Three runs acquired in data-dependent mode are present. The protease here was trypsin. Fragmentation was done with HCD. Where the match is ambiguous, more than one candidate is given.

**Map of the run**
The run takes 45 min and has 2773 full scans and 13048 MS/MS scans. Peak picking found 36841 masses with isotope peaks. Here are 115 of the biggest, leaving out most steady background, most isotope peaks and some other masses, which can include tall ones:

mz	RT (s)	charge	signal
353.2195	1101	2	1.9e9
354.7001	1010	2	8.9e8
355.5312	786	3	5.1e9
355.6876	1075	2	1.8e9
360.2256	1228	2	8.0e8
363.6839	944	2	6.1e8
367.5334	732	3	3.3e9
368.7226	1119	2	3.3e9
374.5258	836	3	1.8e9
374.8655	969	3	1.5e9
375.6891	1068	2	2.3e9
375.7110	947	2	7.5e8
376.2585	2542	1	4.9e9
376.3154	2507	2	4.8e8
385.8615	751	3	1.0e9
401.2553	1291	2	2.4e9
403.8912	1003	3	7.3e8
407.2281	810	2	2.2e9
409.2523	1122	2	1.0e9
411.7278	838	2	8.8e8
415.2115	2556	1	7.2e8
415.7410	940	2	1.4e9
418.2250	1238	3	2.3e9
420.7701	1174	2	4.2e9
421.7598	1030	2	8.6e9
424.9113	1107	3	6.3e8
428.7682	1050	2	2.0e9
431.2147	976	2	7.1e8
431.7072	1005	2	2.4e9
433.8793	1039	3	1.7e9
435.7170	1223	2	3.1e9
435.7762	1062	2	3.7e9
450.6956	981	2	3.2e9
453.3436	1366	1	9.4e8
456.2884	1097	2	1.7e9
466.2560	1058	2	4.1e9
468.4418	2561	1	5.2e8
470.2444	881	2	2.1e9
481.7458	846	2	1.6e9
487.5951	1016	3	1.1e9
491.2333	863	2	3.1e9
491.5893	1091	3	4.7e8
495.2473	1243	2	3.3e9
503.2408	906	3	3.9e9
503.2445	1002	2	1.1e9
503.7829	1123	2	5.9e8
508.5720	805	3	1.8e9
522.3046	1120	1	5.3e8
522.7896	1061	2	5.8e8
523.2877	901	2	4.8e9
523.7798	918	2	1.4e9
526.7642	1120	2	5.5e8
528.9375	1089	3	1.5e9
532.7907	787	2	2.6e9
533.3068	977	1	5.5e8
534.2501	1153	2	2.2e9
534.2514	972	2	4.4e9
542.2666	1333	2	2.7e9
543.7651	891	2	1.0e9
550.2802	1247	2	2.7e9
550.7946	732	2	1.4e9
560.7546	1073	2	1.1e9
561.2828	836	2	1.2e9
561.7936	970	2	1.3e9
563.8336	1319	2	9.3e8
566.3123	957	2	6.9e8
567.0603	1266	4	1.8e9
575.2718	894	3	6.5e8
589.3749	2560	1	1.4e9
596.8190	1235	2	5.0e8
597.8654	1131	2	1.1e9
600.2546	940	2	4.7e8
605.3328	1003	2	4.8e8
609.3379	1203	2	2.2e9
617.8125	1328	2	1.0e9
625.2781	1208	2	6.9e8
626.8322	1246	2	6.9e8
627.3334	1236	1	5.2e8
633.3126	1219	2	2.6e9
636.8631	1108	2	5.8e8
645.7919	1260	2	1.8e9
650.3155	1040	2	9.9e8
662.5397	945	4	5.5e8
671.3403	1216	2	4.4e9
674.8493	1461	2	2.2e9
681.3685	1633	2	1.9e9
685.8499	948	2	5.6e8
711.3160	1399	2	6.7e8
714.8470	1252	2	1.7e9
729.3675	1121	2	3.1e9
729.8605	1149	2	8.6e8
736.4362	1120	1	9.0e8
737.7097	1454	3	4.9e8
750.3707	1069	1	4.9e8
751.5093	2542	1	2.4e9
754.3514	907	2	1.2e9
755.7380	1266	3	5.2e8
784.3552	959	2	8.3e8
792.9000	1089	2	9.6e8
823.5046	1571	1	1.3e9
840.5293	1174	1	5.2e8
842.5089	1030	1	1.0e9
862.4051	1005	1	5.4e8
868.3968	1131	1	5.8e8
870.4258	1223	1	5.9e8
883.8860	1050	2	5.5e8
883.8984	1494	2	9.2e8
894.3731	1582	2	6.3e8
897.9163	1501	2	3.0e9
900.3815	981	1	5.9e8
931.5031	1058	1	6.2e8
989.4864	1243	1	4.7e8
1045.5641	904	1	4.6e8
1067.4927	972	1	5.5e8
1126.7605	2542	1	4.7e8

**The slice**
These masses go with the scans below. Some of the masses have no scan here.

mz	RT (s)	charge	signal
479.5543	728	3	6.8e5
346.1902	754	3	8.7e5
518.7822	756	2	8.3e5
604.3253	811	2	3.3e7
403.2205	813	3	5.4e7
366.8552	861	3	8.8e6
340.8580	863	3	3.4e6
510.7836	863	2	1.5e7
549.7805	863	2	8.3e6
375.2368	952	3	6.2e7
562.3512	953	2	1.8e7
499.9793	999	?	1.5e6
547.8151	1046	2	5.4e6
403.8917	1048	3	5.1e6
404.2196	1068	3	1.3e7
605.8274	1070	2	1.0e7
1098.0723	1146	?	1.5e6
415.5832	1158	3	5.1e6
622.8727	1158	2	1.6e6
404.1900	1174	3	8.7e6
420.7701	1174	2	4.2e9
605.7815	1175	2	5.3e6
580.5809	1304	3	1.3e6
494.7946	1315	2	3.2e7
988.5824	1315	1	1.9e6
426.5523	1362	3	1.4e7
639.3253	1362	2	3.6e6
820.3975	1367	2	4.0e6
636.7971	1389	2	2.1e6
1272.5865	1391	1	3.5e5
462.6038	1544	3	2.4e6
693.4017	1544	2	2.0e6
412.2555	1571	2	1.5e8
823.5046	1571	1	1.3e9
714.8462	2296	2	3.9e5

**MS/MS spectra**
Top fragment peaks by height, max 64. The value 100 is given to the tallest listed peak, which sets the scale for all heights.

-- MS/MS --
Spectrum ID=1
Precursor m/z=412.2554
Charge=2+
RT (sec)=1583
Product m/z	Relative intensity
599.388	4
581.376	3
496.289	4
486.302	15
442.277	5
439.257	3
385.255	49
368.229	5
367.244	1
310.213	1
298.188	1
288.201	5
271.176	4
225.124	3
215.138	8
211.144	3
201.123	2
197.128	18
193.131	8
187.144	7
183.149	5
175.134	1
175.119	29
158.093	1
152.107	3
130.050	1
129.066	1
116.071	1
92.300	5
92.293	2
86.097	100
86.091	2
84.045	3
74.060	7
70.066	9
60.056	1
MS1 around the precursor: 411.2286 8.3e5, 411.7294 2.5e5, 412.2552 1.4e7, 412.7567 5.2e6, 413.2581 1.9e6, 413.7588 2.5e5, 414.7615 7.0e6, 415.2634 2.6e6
Peptide candidates:
1. [-17.0265]-QLLTPLR | high
Marked peaks: 70.07 P immonium | 74.06 T immonium | 84.05 a1 | 86.10 L/I immonium | 158.09 y1-NH3 | 175.12 y1 | 183.15 internal PL-CO | 187.14 internal LT-CO | 197.13 a2 | 211.14 internal PL | 215.14 internal LT | 225.12 b2 | 271.18 y2-NH3 | 288.20 y2 | 310.21 a3 | 367.24 y3-H2O | 368.23 y3-NH3 | 385.26 y3 | 439.26 b4 | 486.30 y4 | 581.38 y5-H2O | 599.39 y5

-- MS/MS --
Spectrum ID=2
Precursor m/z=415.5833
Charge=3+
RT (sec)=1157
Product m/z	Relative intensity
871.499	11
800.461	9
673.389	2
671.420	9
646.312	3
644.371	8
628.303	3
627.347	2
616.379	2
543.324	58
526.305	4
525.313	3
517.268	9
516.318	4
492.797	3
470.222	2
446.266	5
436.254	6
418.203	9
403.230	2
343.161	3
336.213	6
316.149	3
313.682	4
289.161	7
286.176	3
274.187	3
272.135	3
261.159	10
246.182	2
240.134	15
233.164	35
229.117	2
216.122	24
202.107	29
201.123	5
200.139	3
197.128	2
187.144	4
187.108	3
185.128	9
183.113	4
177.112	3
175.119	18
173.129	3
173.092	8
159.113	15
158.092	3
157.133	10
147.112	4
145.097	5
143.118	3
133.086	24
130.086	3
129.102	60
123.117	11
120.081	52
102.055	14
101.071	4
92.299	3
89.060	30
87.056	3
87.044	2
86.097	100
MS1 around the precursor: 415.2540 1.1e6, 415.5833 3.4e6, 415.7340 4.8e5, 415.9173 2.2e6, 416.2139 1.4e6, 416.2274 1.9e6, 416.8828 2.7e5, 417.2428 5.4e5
Peptide candidates:
1. LFIAEKPSLAR | high
Marked peaks: 86.10 L/I immonium | 102.06 E immonium | 120.08 F immonium | 157.13 internal IA-CO | 158.09 y1-NH3 | 173.13 internal SL-CO | 175.12 y1 | 183.11 internal SL-H2O | 185.13 internal IA | 201.12 internal SL | 233.16 a2 | 261.16 b2 | 336.21 y6^2 | 436.25 y8^2 | 492.80 y9^2 | 525.31 y5-H2O | 543.32 y5 | 671.42 y6 | 800.46 y7 | 871.50 y8

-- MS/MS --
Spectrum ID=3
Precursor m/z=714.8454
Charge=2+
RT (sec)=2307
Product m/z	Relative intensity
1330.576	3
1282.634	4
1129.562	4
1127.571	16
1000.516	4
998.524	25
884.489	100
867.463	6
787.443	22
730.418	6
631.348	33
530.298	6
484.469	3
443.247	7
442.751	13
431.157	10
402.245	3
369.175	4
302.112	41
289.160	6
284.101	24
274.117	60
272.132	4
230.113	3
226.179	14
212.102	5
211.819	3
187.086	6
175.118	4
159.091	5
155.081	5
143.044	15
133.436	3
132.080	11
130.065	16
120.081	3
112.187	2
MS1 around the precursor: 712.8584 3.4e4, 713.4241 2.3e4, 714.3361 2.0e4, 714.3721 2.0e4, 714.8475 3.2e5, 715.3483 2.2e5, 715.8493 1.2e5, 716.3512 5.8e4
Peptide candidates:
1. DWENPGVTQLNR | high
Marked peaks: 155.08 internal PG | 159.09 W immonium | 175.12 y1 | 212.10 internal NP | 230.11 internal TQ | 272.13 y2-NH3 | 274.12 a2 | 284.10 b2-H2O | 289.16 y2 | 302.11 b2 | 402.25 y3 | 431.16 b3 | 442.75 y8^2 | 530.30 y4 | 631.35 y5 | 730.42 y6 | 787.44 y7 | 867.46 y8-NH3 | 884.49 y8 | 998.52 y9 | 1127.57 y10

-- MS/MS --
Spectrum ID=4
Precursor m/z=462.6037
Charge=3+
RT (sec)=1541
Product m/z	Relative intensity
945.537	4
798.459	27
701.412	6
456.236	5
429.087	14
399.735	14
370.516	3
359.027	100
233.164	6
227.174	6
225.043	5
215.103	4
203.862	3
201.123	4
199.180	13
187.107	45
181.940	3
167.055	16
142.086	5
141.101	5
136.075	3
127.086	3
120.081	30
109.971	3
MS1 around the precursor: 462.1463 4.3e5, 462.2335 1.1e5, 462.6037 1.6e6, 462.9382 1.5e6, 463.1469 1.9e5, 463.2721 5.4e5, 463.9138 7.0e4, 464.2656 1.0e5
Peptide candidates:
1. DVILFPAMRPVK | fairly high
Marked peaks: 120.08 F immonium | 187.11 a2 | 199.18 internal IL-CO | 215.10 b2 | 227.17 internal IL | 399.74 y7^2 | 456.24 internal PAMR | 701.41 y6 | 798.46 y7 | 945.54 y8

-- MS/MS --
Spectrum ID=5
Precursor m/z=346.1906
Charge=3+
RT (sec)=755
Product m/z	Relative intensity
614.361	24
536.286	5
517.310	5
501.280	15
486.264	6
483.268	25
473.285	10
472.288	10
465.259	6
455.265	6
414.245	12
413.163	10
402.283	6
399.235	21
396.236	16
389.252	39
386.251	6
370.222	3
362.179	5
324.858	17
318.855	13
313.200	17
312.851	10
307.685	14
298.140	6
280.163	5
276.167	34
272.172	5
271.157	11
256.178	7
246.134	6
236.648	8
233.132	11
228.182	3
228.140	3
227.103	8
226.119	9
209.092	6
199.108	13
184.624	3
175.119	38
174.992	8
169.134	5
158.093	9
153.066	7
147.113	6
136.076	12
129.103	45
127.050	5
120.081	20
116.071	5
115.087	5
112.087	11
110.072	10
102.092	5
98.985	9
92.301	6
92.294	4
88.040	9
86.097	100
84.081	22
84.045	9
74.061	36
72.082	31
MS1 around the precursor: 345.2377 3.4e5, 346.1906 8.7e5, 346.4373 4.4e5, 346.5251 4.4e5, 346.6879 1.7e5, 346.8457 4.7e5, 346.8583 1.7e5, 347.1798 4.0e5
Peptide candidates:
1. RVGTSM[+15.9949]LTR | high
Marked peaks: 72.08 V immonium | 74.06 T immonium | 86.10 L/I immonium | 112.09 R-NH3 immonium | 158.09 y1-NH3 | 175.12 y1 | 228.18 a2 | 256.18 b2 | 276.17 y2 | 313.20 b3 | 324.86 parent-CH4SO^3 | 386.25 a4 | 389.25 y3 | 396.24 b4-H2O | 414.25 b4 | 472.29 y4-CH4SO | 473.29 a5 | 483.27 b5-H2O | 501.28 b5 | 536.29 y4

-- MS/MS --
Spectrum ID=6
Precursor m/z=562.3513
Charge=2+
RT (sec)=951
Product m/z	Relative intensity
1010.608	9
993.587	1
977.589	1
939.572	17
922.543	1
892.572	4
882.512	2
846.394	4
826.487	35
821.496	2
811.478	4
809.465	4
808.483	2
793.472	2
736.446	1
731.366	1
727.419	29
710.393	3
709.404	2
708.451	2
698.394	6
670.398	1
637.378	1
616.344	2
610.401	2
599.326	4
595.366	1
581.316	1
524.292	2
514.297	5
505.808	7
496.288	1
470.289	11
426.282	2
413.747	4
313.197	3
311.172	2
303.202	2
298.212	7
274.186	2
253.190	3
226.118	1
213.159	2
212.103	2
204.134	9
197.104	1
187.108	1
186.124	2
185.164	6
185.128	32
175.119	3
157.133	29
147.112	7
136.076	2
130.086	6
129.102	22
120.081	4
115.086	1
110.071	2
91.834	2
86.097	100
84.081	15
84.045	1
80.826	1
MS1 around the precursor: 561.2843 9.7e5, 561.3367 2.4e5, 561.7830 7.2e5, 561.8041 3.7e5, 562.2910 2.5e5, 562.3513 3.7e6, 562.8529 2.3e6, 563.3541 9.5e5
Peptide candidates:
1. LAIVGRPNVGK | high
Marked peaks: 84.08 K-NH3 immonium | 86.10 L/I immonium | 129.10 y1-H2O | 130.09 y1-NH3 | 147.11 y1 | 157.13 a2 | 185.13 b2 | 185.16 internal IV-CO | 186.12 y2-H2O | 187.11 y2-NH3 | 204.13 y2 | 212.10 internal PN | 213.16 internal IV | 298.21 b3 | 303.20 y3 | 311.17 internal PNV | 313.20 internal VGR | 413.75 y8^2 | 426.28 internal IVGR | 470.29 y9^2 | 505.81 y10^2 | 514.30 y5 | 610.40 b6 | 670.40 y6 | 710.39 y7-NH3 | 727.42 y7 | 809.47 y8-NH3 | 821.50 b8 | 826.49 y8 | 922.54 y9-NH3 | 939.57 y9 | 977.59 b10 | 993.59 y10-NH3 | 1010.61 y10

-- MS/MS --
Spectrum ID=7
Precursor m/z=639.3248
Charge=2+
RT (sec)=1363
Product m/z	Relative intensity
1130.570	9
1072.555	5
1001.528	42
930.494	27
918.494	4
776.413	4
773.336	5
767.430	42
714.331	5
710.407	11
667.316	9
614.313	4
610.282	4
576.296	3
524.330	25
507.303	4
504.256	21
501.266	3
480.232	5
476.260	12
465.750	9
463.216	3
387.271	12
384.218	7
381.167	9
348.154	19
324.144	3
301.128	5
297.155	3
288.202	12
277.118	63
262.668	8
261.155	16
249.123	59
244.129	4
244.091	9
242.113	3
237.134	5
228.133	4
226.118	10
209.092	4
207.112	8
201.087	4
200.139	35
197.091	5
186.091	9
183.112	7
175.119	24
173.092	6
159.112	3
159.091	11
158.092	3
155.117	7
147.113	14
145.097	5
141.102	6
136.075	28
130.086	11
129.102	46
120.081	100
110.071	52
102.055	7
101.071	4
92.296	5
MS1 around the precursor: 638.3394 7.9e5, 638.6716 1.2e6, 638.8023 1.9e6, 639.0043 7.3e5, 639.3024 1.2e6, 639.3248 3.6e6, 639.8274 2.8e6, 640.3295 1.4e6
Peptide candidates:
1. FEAYGWHVIR | high
Marked peaks: 102.06 E immonium | 110.07 H immonium | 120.08 F immonium | 136.08 Y immonium | 158.09 y1-NH3 | 159.09 W immonium | 173.09 internal EA-CO | 175.12 y1 | 201.09 internal EA | 237.13 internal HV | 249.12 a2 | 277.12 b2 | 288.20 y2 | 324.14 internal WH | 348.15 b3 | 381.17 internal GWH | 384.22 y6^2 | 387.27 y3 | 465.75 y7^2 | 480.23 internal GWHV | 501.27 y8^2 | 507.30 y4-NH3 | 524.33 y4 | 710.41 y5 | 767.43 y6 | 930.49 y7 | 1001.53 y8 | 1130.57 y9

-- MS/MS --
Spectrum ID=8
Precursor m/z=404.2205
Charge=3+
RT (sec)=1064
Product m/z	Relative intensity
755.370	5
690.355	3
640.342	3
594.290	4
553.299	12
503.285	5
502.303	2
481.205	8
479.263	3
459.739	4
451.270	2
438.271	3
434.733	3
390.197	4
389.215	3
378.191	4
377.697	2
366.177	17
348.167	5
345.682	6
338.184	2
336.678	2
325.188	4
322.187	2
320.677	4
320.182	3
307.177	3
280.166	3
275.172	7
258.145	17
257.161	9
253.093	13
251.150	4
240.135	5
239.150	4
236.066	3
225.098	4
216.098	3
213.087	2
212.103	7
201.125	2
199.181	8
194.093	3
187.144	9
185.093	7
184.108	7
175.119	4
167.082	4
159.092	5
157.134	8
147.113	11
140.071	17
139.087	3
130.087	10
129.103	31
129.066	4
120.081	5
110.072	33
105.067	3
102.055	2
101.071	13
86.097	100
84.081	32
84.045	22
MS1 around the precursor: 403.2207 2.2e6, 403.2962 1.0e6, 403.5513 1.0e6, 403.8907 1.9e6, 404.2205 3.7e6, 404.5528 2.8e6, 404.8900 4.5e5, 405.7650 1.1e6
Peptide candidates:
1. QTLIDHLN[+0.9840]QK | high
Marked peaks: 84.05 Q-NH3 immonium | 84.08 K-NH3 immonium | 86.10 L/I immonium | 101.07 a1 | 110.07 H immonium | 129.10 y1-H2O | 130.09 y1-NH3 | 147.11 y1 | 212.10 b2-H2O | 213.09 b2-NH3 | 225.10 internal DH-CO | 251.15 internal HL | 253.09 internal DH | 257.16 y2-H2O | 258.15 y2-NH3 | 275.17 y2 | 320.68 y5^2 | 325.19 b3-H2O | 345.68 b6-H2O^2 | 366.18 internal IDH | 378.19 y6^2 | 390.20 y3 | 434.73 y7^2 | 438.27 b4-H2O | 459.74 b8-H2O^2 | 479.26 internal LIDH | 481.21 internal DHLN[+0.9840] | 503.29 y4 | 553.30 b5-H2O | 640.34 y5 | 690.36 b6-H2O | 755.37 y6

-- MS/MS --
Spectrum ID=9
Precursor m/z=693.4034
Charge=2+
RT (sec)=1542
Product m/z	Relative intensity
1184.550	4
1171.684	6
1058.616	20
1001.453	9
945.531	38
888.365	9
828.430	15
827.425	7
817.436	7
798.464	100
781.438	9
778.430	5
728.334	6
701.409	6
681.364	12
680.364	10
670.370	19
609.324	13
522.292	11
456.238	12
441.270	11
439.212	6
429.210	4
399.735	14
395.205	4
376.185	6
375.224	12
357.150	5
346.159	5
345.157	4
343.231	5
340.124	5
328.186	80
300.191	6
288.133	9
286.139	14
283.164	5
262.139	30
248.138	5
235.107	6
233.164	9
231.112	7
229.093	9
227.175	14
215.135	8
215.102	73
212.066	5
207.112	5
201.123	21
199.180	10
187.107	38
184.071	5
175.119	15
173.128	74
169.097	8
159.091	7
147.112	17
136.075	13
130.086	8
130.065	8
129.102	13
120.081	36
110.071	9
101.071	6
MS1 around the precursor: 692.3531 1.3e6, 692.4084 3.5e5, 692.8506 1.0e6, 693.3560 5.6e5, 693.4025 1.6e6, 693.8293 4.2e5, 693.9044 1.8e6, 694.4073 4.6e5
The same neutral mass as scan 4, at another charge and at about the same time. Recurring here: scan 4's b2, y6, y7, y7^2 and y8.
Peptide candidates:
1. DVILFPAMRPVK | high
Marked peaks: 120.08 F immonium | 129.10 y1-H2O | 130.09 y1-NH3 | 147.11 y1 | 169.10 internal PA | 187.11 a2 | 199.18 internal IL-CO | 215.10 b2 | 227.18 internal IL | 300.19 a3 | 328.19 b3 | 343.23 y3 | 399.74 y7^2 | 441.27 b4 | 456.24 internal PAMR | 522.29 b9^2 | 701.41 y6 | 781.44 y7-NH3 | 798.46 y7 | 945.53 y8 | 1058.62 y9
Apparently also in the isolation window: SLNNQFASFIDK (2+, m/z 692.35): 201.12 b2 | 262.14 y2 | 375.22 y3 | 429.21 b4 | 609.32 y5 | 680.36 y6 | 827.43 y7

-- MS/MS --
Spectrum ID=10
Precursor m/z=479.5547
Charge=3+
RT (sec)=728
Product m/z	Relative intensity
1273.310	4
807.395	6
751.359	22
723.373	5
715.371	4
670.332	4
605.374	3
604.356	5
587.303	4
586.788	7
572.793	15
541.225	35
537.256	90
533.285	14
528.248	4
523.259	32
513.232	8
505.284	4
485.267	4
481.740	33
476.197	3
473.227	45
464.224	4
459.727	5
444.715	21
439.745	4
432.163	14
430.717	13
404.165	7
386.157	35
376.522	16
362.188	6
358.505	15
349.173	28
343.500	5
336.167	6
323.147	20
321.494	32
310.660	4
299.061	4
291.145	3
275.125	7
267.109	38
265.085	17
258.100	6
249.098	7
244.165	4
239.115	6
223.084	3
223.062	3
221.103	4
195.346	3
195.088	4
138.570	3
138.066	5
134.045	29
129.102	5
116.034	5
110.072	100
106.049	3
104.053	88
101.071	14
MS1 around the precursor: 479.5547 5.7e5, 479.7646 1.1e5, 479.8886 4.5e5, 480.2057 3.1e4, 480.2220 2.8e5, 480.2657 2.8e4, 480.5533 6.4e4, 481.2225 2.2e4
Peptide candidates:
1. HEHHPLHGQVMD | high
Marked peaks: 101.07 Q immonium | 104.05 M immonium | 110.07 H immonium | 116.03 y1-H2O | 134.05 y1 | 195.09 internal HG | 239.12 a2 | 249.10 b2-H2O | 265.09 y2 | 267.11 b2 | 275.13 internal HH | 323.15 internal HGQ | 386.16 b3-H2O | 404.17 b3 | 444.72 b7^2 | 464.22 b8-H2O^2 | 473.23 b8^2 | 513.23 a4 | 528.25 b9-H2O^2 | 533.29 internal PLHGQ | 537.26 b9^2 | 541.23 b4 | 586.79 b10^2 | 723.37 a6 | 751.36 b6

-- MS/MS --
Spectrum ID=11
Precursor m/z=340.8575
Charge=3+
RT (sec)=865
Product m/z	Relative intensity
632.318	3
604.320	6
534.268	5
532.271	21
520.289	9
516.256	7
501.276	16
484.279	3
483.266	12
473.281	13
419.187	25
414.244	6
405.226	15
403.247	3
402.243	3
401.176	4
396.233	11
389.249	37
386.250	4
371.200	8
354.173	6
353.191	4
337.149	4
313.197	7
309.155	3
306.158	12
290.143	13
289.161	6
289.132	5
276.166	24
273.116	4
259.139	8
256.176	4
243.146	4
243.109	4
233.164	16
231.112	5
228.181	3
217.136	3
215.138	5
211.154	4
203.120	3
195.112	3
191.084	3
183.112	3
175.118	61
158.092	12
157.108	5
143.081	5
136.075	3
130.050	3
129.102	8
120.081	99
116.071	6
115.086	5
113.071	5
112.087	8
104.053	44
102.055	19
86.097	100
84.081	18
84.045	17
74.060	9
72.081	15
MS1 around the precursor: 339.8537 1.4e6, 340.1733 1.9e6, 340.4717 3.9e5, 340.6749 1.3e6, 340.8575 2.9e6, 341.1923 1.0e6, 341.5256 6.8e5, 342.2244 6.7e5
Relative to scan 5, the neutral mass is about 16.00 Da lighter. Recurring here: scan 5's b2, b3, b4, b5, y1, y2 and y3. Moved by the same mass: that scan's y4 to 520.29.
Peptide candidates:
1. RVGTSMLTR | high
Marked peaks: 72.08 V immonium | 74.06 T immonium | 86.10 L/I immonium | 104.05 M immonium | 112.09 R-NH3 immonium | 120.08 b2-NH3^2 | 157.11 y1-H2O | 158.09 y1-NH3 | 175.12 y1 | 215.14 internal LT | 228.18 a2 | 256.18 b2 | 259.14 y2-NH3 | 276.17 y2 | 313.20 b3 | 386.25 a4 | 389.25 y3 | 396.23 b4-H2O | 414.24 b4 | 473.28 a5 | 483.27 b5-H2O | 501.28 b5 | 520.29 y4 | 604.32 a6 | 632.32 b6

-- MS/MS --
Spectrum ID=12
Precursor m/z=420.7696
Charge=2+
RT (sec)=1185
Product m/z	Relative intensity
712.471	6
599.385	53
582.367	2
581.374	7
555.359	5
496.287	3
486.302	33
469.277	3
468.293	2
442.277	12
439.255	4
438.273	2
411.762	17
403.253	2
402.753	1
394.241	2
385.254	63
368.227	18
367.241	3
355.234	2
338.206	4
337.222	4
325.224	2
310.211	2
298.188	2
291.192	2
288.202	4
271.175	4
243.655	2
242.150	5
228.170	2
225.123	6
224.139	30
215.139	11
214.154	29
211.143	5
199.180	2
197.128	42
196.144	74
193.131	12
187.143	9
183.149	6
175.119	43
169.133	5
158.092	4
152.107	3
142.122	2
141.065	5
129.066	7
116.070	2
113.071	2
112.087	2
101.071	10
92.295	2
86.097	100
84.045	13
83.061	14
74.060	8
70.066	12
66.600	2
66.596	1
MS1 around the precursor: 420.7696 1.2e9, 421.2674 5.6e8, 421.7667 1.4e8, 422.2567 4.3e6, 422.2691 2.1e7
Against scan 1, the neutral mass is about 17.03 Da heavier. The peaks in common include that scan's y1, y2, y3, y4 and y5. Shifted by that mass: that scan's b2 to 242.15.
Peptide candidates:
1. QLLTPLR | high
Marked peaks: 70.07 P immonium | 74.06 T immonium | 84.05 Q-NH3 immonium | 86.10 L/I immonium | 101.07 a1 | 112.09 R-NH3 immonium | 158.09 y1-NH3 | 175.12 y1 | 183.15 internal PL-CO | 187.14 internal LT-CO | 197.13 internal LT-H2O | 211.14 internal PL | 214.15 a2 | 215.14 internal LT | 224.14 b2-H2O | 225.12 b2-NH3 | 242.15 b2 | 243.66 y4^2 | 271.18 y2-NH3 | 288.20 y2 | 291.19 y5-H2O^2 | 337.22 b3-H2O | 338.21 b3-NH3 | 355.23 b3 | 367.24 y3-H2O | 368.23 y3-NH3 | 385.25 y3 | 411.76 parent-H2O^2 | 438.27 b4-H2O | 439.26 b4-NH3 | 468.29 y4-H2O | 469.28 y4-NH3 | 486.30 y4 | 581.37 y5-H2O | 599.39 y5 | 712.47 y6

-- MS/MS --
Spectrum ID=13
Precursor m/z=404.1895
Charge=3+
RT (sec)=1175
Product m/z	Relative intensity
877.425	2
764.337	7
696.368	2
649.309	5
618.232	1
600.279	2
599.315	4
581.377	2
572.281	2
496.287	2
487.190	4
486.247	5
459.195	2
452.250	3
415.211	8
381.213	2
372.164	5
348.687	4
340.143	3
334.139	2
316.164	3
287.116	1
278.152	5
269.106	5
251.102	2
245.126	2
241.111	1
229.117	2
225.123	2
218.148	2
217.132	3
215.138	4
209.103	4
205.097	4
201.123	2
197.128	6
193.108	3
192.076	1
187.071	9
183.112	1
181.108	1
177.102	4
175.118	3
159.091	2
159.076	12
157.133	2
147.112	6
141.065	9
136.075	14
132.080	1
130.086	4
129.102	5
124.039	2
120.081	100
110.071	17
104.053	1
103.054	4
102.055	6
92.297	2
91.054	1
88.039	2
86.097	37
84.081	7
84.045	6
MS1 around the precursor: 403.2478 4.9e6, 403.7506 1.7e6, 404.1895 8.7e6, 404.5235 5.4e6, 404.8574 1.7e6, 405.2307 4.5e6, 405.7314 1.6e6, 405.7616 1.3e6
Peptide candidates:
1. FGELDYAHMK | high
Marked peaks: 84.05 E-H2O immonium | 84.08 K-NH3 immonium | 86.10 L/I immonium | 88.04 D immonium | 102.06 E immonium | 104.05 M immonium | 110.07 H immonium | 120.08 F immonium | 129.10 y1-H2O | 130.09 y1-NH3 | 136.08 Y immonium | 147.11 y1 | 159.08 internal GE-CO | 177.10 a2 | 181.11 internal AH-CO | 187.07 internal GE | 201.12 internal LD-CO | 205.10 b2 | 209.10 internal AH | 229.12 internal LD | 241.11 internal HM-CO | 269.11 internal HM | 278.15 y2 | 334.14 b3 | 340.14 internal AHM | 372.16 internal YAH | 415.21 y3 | 486.25 y4 | 487.19 internal DYAH | 649.31 y5 | 764.34 y6 | 877.43 y7

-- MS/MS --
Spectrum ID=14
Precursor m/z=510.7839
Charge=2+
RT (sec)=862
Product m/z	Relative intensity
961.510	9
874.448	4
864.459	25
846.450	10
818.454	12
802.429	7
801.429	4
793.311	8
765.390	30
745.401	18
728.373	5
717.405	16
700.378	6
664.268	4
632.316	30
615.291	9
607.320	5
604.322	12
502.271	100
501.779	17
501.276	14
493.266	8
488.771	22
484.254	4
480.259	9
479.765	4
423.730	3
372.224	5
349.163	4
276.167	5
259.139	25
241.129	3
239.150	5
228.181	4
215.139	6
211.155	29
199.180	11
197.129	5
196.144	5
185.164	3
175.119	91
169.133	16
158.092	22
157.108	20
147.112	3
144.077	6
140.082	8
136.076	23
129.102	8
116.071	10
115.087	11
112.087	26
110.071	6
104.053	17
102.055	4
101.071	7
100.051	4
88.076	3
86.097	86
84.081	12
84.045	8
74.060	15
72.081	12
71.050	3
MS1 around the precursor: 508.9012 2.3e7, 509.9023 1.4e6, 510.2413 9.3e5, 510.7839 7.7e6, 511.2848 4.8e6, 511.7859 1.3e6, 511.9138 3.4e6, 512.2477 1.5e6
The same neutral mass as scan 11, at another charge and at about the same time. Shared peaks include scan 11's b5, b6, y1 and y2.
Peptide candidates:
1. RVGTSMLTR | high
Marked peaks: 72.08 V immonium | 74.06 T immonium | 86.10 L/I immonium | 104.05 M immonium | 112.09 R-NH3 immonium | 157.11 y1-H2O | 158.09 y1-NH3 | 175.12 y1 | 197.13 internal LT-H2O | 215.14 internal LT | 228.18 a2 | 239.15 b2-NH3 | 259.14 y2-NH3 | 276.17 y2 | 372.22 y3-NH3 | 423.73 b8^2 | 484.25 b5-NH3 | 501.28 b5 | 501.78 parent-H2O^2 | 502.27 parent-NH3^2 | 604.32 a6 | 607.32 y5 | 615.29 b6-NH3 | 632.32 b6 | 717.41 a7 | 728.37 b7-NH3 | 745.40 b7 | 765.39 y7 | 818.45 a8 | 846.45 b8 | 864.46 y8

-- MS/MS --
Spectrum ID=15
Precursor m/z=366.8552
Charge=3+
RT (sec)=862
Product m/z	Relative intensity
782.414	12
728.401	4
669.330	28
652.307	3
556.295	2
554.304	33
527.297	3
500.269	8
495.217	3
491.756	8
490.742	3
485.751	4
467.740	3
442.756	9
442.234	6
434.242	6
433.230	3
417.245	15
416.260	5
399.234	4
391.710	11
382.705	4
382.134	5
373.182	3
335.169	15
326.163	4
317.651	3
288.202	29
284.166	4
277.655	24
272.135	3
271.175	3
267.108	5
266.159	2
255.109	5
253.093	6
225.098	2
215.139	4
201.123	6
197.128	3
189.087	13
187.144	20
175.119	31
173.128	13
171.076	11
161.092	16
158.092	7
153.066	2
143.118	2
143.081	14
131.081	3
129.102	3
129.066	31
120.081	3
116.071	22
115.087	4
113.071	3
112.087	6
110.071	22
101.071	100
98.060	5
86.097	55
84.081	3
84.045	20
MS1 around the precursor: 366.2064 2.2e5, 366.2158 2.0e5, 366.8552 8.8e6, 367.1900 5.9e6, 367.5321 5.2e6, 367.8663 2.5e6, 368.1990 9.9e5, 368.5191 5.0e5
Peptide candidates:
1. GASTLDHELR | high
Marked peaks: 84.05 E-H2O immonium | 86.10 L/I immonium | 101.07 a2 | 110.07 H immonium | 112.09 R-NH3 immonium | 129.07 b2 | 158.09 y1-NH3 | 161.09 internal ST-CO | 171.08 internal ST-H2O | 175.12 y1 | 187.14 internal TL-CO | 189.09 internal ST | 197.13 internal TL-H2O | 215.14 internal TL | 225.10 internal DH-CO | 253.09 internal DH | 267.11 internal HE | 271.18 y2-NH3 | 277.66 y4^2 | 288.20 y2 | 326.16 y5-H2O^2 | 335.17 y5^2 | 382.13 internal DHE | 382.71 y6-H2O^2 | 391.71 y6^2 | 399.23 y3-H2O | 417.25 y3 | 433.23 y7-H2O^2 | 442.23 y7^2 | 485.75 y8^2 | 495.22 internal LDHE | 554.30 y4 | 652.31 y5-NH3 | 669.33 y5 | 782.41 y6

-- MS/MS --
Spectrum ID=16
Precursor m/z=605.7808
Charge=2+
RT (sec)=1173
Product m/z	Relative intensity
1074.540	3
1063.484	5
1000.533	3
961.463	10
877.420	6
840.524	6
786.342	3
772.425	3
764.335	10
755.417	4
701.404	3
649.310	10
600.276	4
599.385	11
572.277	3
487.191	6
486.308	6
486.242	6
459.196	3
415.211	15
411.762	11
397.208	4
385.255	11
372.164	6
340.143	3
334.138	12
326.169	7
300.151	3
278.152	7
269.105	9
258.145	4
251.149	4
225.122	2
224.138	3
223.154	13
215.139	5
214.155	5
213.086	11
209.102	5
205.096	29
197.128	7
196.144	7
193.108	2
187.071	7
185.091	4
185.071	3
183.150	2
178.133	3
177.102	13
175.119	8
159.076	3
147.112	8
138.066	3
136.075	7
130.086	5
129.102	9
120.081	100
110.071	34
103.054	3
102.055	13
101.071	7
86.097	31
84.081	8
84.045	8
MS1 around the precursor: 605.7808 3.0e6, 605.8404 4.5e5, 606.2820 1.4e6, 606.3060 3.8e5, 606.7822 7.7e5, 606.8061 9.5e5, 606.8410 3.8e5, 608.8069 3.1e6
Same neutral mass as scan 13, in a different charge state and at about the same time. Shared peaks include that scan's b3, y1, y2, y3, y4, y5, y6 and y7.
Peptide candidates:
1. FGELDYAHMK | high
Marked peaks: 84.05 E-H2O immonium | 84.08 K-NH3 immonium | 86.10 L/I immonium | 102.06 E immonium | 110.07 H immonium | 120.08 F immonium | 129.10 y1-H2O | 130.09 y1-NH3 | 136.08 Y immonium | 147.11 y1 | 159.08 internal GE-CO | 177.10 a2 | 187.07 internal GE | 205.10 b2 | 209.10 internal AH | 269.11 internal HM | 278.15 y2 | 334.14 b3 | 340.14 internal AHM | 372.16 internal YAH | 415.21 y3 | 486.24 y4 | 487.19 internal DYAH | 649.31 y5 | 764.34 y6 | 877.42 y7 | 1063.48 y9

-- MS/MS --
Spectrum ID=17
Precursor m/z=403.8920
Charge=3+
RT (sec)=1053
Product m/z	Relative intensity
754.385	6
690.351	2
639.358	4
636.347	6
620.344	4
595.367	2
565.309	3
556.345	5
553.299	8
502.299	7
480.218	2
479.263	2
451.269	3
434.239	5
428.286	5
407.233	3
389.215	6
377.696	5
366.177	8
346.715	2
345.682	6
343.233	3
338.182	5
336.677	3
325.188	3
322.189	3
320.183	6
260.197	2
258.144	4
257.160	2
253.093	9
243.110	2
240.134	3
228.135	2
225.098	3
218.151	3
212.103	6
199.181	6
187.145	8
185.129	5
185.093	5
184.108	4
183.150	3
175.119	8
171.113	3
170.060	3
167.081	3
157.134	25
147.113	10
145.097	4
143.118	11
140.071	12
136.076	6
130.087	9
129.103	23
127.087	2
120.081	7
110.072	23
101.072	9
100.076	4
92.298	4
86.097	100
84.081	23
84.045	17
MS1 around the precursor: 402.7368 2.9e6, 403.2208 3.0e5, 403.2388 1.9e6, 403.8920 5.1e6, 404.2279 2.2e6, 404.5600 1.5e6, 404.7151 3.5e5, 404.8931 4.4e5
Against scan 8, this peptide measures about 0.99 Da lighter. The peaks in common include scan 8's y1. Moved by the same mass, divided by the ion's charge: that scan's y3 to 389.22, y4 to 502.30, y5 to 639.36, y5^2 to 320.18, y6 to 754.39.
Peptide candidates:
1. QTLIDHLNQK | high
Marked peaks: 84.05 Q-NH3 immonium | 84.08 K-NH3 immonium | 86.10 L/I immonium | 101.07 a1 | 110.07 H immonium | 129.10 y1-H2O | 130.09 y1-NH3 | 147.11 y1 | 212.10 b2-H2O | 225.10 internal DH-CO | 228.14 internal LN | 243.11 internal NQ | 253.09 internal DH | 257.16 y2-H2O | 258.14 y2-NH3 | 320.18 y5^2 | 325.19 b3-H2O | 345.68 b6-H2O^2 | 366.18 internal IDH | 377.70 y6^2 | 389.22 y3 | 434.24 y7^2 | 479.26 internal LIDH | 480.22 internal DHLN | 502.30 y4 | 553.30 b5-H2O | 639.36 y5 | 754.39 y6

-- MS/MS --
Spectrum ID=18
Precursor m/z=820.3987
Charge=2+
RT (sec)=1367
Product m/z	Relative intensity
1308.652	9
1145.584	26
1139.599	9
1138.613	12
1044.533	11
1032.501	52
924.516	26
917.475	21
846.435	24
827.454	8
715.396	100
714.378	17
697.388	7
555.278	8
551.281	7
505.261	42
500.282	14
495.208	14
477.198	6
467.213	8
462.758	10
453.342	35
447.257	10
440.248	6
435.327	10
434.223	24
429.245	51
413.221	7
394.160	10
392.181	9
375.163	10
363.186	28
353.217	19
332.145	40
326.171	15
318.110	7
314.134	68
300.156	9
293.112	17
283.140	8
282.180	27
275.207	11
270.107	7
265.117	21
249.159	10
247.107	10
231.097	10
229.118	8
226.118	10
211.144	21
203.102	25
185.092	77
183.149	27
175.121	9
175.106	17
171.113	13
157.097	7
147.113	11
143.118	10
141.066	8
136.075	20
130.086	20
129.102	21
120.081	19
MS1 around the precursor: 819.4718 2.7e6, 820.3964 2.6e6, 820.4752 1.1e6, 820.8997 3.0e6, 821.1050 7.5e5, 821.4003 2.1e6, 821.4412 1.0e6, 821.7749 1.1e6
Peptide candidates:
1. TTEYIDAMPIAASEK | high
Marked peaks: 129.10 y1-H2O | 130.09 y1-NH3 | 136.08 Y immonium | 147.11 y1 | 175.11 a2 | 183.15 internal PI-CO | 185.09 b2-H2O | 203.10 b2 | 211.14 internal PI | 229.12 internal ID | 231.10 internal TE | 265.12 internal EY-CO | 282.18 internal PIA | 293.11 internal EY | 300.16 internal IDA | 314.13 b3-H2O | 318.11 internal DAM | 332.15 b3 | 353.22 internal PIAA | 363.19 y3 | 392.18 internal YID | 394.16 internal TEY | 413.22 internal AMPI | 434.22 y4 | 440.25 internal PIAAS | 467.21 a4 | 477.20 b4-H2O | 495.21 b4 | 505.26 y5 | 697.39 y7-H2O | 715.40 y7 | 846.44 y8 | 917.48 y9 | 1032.50 y10 | 1145.58 y11 | 1308.65 y12

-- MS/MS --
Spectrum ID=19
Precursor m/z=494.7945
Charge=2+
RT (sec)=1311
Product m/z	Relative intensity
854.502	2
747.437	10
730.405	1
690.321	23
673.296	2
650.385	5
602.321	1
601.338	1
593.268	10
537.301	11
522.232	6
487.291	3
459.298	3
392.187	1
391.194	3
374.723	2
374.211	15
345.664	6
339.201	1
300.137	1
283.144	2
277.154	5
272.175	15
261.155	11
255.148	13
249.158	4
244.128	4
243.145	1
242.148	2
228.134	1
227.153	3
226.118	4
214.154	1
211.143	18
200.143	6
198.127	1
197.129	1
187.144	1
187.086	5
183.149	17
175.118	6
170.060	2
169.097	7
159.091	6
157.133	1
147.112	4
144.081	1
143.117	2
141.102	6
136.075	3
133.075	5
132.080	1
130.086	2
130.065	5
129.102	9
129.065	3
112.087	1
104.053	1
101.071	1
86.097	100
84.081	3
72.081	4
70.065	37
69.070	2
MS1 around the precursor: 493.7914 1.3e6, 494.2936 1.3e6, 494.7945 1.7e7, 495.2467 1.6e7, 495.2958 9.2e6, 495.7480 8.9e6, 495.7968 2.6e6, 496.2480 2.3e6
Peptide candidates:
1. AGIPLYLNK | high
Marked peaks: 70.07 P immonium | 84.08 K-NH3 immonium | 86.10 L/I immonium | 101.07 a2 | 129.07 b2 | 129.10 y1-H2O | 130.09 y1-NH3 | 136.08 Y immonium | 147.11 y1 | 183.15 internal IP-CO | 211.14 internal IP | 214.15 a3 | 228.13 internal LN | 242.15 b3 | 243.15 y2-H2O | 244.13 y2-NH3 | 249.16 internal LY-CO | 261.16 y2 | 277.15 internal LY | 339.20 b4 | 487.29 internal IPLY | 537.30 y4 | 650.39 y5 | 730.41 y6-NH3 | 747.44 y6
Apparently also in the isolation window: WLPAMSER (2+, m/z 495.25): 175.12 y1 | 391.19 y3 | 522.23 y4 | 593.27 y5 | 690.32 y6

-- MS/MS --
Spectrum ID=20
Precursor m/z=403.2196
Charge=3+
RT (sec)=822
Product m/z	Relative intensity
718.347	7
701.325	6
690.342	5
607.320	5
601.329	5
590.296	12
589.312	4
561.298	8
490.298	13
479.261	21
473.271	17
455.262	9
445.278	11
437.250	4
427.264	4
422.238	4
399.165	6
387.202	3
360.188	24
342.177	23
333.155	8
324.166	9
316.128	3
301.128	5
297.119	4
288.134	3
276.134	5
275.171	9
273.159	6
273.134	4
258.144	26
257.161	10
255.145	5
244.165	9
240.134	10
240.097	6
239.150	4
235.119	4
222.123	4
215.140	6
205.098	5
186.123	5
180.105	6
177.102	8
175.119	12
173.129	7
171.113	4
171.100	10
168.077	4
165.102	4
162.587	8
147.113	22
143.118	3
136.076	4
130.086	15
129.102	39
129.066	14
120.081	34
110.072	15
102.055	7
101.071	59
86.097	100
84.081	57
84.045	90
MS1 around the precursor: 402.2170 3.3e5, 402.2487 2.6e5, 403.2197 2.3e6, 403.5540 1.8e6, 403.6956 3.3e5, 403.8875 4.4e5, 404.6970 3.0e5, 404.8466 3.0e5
Peptide candidates:
1. KGSSLQQGFQK | high
Marked peaks: 84.05 Q-NH3 immonium | 84.08 K-NH3 immonium | 86.10 L/I immonium | 101.07 Q immonium | 120.08 F immonium | 129.10 y1-H2O | 130.09 y1-NH3 | 147.11 y1 | 177.10 internal GF-CO | 186.12 b2 | 205.10 internal GF | 240.13 y4^2 | 255.15 b3-H2O | 257.16 y2-H2O | 258.14 y2-NH3 | 275.17 y2 | 276.13 internal FQ | 333.16 internal QGF | 342.18 b4-H2O | 360.19 b4 | 422.24 y3 | 445.28 a5 | 455.26 b5-H2O | 473.27 b5 | 479.26 y4 | 590.30 y5-NH3 | 601.33 b6 | 607.32 y5 | 718.35 y6-NH3

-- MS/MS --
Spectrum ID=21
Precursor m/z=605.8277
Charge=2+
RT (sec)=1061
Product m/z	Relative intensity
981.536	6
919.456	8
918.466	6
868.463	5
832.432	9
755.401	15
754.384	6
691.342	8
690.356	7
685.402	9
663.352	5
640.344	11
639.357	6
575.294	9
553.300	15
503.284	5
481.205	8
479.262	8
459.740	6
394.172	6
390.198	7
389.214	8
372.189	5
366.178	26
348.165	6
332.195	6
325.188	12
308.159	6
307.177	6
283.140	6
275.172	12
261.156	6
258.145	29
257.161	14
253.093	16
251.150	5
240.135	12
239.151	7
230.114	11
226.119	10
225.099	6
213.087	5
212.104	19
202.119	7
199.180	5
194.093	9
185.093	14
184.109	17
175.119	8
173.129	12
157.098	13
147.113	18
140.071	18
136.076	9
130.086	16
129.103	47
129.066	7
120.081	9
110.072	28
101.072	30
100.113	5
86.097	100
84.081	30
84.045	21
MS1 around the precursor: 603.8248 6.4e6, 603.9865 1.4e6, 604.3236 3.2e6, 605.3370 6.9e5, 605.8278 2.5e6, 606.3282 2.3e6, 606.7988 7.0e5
The same neutral mass as scan 8, in a different charge state and at about the same time. The peaks in common include that scan's y1, y2, y3, y4 and y5.
Peptide candidates:
1. QTLIDHLN[+0.9840]QK | fairly high
Marked peaks: 84.05 Q-NH3 immonium | 84.08 K-NH3 immonium | 86.10 L/I immonium | 101.07 a1 | 110.07 H immonium | 129.10 y1-H2O | 130.09 y1-NH3 | 147.11 y1 | 202.12 a2 | 212.10 b2-H2O | 213.09 b2-NH3 | 225.10 internal DH-CO | 230.11 b2 | 251.15 internal HL | 253.09 internal DH | 257.16 y2-H2O | 258.15 y2-NH3 | 275.17 y2 | 325.19 b3-H2O | 366.18 internal IDH | 372.19 y3-H2O | 390.20 y3 | 459.74 b8-H2O^2 | 479.26 internal LIDH | 481.21 internal DHLN[+0.9840] | 503.28 y4 | 553.30 b5-H2O | 640.34 y5 | 690.36 b6-H2O | 691.34 b6-NH3 | 868.46 y7 | 918.47 b8-H2O | 919.46 b8-NH3 | 981.54 y8

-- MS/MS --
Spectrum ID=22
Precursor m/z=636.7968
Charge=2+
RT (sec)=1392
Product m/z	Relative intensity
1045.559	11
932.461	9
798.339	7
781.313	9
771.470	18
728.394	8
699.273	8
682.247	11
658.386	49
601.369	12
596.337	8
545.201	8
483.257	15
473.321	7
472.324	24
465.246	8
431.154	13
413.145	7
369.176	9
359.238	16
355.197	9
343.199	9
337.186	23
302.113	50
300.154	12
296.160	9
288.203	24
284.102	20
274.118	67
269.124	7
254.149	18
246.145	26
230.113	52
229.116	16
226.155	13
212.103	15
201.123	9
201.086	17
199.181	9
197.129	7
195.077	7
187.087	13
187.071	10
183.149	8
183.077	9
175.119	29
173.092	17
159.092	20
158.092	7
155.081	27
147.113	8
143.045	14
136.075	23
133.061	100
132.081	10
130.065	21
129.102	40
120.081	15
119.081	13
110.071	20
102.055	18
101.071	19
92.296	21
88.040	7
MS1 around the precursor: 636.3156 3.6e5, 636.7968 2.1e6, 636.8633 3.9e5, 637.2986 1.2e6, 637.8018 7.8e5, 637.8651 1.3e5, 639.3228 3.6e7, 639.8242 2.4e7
Against scan 3, the neutral mass is about 156.10 Da lighter. The peaks in common include scan 3's b2 and b3. Shifted by that mass: scan 3's y2 to 133.06 (y1 here), y3 to 246.15 (y2 here), y8 to 728.39 (y7 here).
Peptide candidates:
1. DWENPGVTQLN | high
Marked peaks: 88.04 a1 | 101.07 Q immonium | 102.06 E immonium | 133.06 y1 | 159.09 W immonium | 229.12 y2-NH3 | 246.15 y2 | 254.15 internal PGV | 269.12 internal NPG | 274.12 a2 | 284.10 b2-H2O | 302.11 b2 | 343.20 internal TQL | 355.20 internal PGVT | 413.15 b3-H2O | 431.15 b3 | 483.26 internal PGVTQ | 545.20 b4 | 596.34 internal PGVTQL | 682.25 b6-NH3 | 699.27 b6 | 728.39 y7 | 781.31 b7-NH3 | 798.34 b7

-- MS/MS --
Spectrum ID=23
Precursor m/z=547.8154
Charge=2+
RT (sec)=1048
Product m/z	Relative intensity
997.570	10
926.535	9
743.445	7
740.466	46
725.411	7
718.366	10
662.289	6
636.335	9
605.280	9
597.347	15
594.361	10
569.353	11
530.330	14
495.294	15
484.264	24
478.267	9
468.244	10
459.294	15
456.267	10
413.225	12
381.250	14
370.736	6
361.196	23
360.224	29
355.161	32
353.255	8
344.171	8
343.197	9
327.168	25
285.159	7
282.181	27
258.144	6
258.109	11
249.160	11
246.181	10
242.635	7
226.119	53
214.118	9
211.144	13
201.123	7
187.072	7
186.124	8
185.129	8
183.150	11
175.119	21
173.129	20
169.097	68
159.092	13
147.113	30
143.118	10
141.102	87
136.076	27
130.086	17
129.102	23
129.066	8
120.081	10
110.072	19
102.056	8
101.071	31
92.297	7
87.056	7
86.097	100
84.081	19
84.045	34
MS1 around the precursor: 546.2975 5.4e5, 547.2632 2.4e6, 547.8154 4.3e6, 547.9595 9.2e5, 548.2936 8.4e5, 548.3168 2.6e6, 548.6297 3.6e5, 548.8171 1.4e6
Peptide candidates:
1. PAGEPLAVNVK | high
Marked peaks: 84.05 E-H2O immonium | 84.08 K-NH3 immonium | 86.10 L/I immonium | 87.06 N immonium | 101.07 internal AG-CO | 102.06 E immonium | 129.07 internal AG | 129.10 y1-H2O | 130.09 y1-NH3 | 141.10 a2 | 147.11 y1 | 169.10 b2 | 183.15 internal PL-CO | 185.13 internal LA | 186.12 internal VN-CO | 187.07 internal GE | 211.14 internal PL | 214.12 internal VN | 226.12 b3 | 246.18 y2 | 258.11 internal AGE | 282.18 internal PLA | 327.17 a4 | 343.20 y3-NH3 | 355.16 b4 | 360.22 y3 | 370.74 y7^2 | 381.25 internal PLAV | 459.29 y4 | 495.29 internal PLAVN | 530.33 y5 | 594.36 internal PLAVNV | 636.34 b7 | 740.47 y7 | 926.54 y9 | 997.57 y10

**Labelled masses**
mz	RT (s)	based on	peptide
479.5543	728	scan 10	HEHHPLHGQVMD
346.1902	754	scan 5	RVGTSM[+15.9949]LTR
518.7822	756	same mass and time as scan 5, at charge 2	RVGTSM[+15.9949]LTR
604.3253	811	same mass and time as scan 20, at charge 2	KGSSLQQGFQK
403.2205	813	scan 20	KGSSLQQGFQK
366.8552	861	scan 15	GASTLDHELR
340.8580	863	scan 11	RVGTSMLTR
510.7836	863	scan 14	RVGTSMLTR
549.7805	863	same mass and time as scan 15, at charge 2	GASTLDHELR
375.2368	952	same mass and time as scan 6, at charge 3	LAIVGRPNVGK
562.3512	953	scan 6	LAIVGRPNVGK
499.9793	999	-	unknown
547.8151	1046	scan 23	PAGEPLAVNVK
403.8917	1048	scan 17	QTLIDHLNQK
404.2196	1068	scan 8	QTLIDHLN[+0.9840]QK
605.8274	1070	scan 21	QTLIDHLN[+0.9840]QK
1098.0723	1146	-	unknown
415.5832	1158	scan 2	LFIAEKPSLAR
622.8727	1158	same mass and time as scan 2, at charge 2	LFIAEKPSLAR
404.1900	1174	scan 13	FGELDYAHMK
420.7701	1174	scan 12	QLLTPLR
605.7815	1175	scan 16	FGELDYAHMK
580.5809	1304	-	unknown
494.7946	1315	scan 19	AGIPLYLNK
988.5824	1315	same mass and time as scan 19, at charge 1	AGIPLYLNK
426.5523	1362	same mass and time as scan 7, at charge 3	FEAYGWHVIR
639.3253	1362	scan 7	FEAYGWHVIR
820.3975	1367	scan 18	TTEYIDAMPIAASEK
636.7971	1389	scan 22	DWENPGVTQLN
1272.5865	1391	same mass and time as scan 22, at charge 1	DWENPGVTQLN
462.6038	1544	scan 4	DVILFPAMRPVK
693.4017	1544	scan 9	DVILFPAMRPVK
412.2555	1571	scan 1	[-17.0265]-QLLTPLR
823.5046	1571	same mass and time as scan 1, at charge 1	[-17.0265]-QLLTPLR
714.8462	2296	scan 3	DWENPGVTQLNR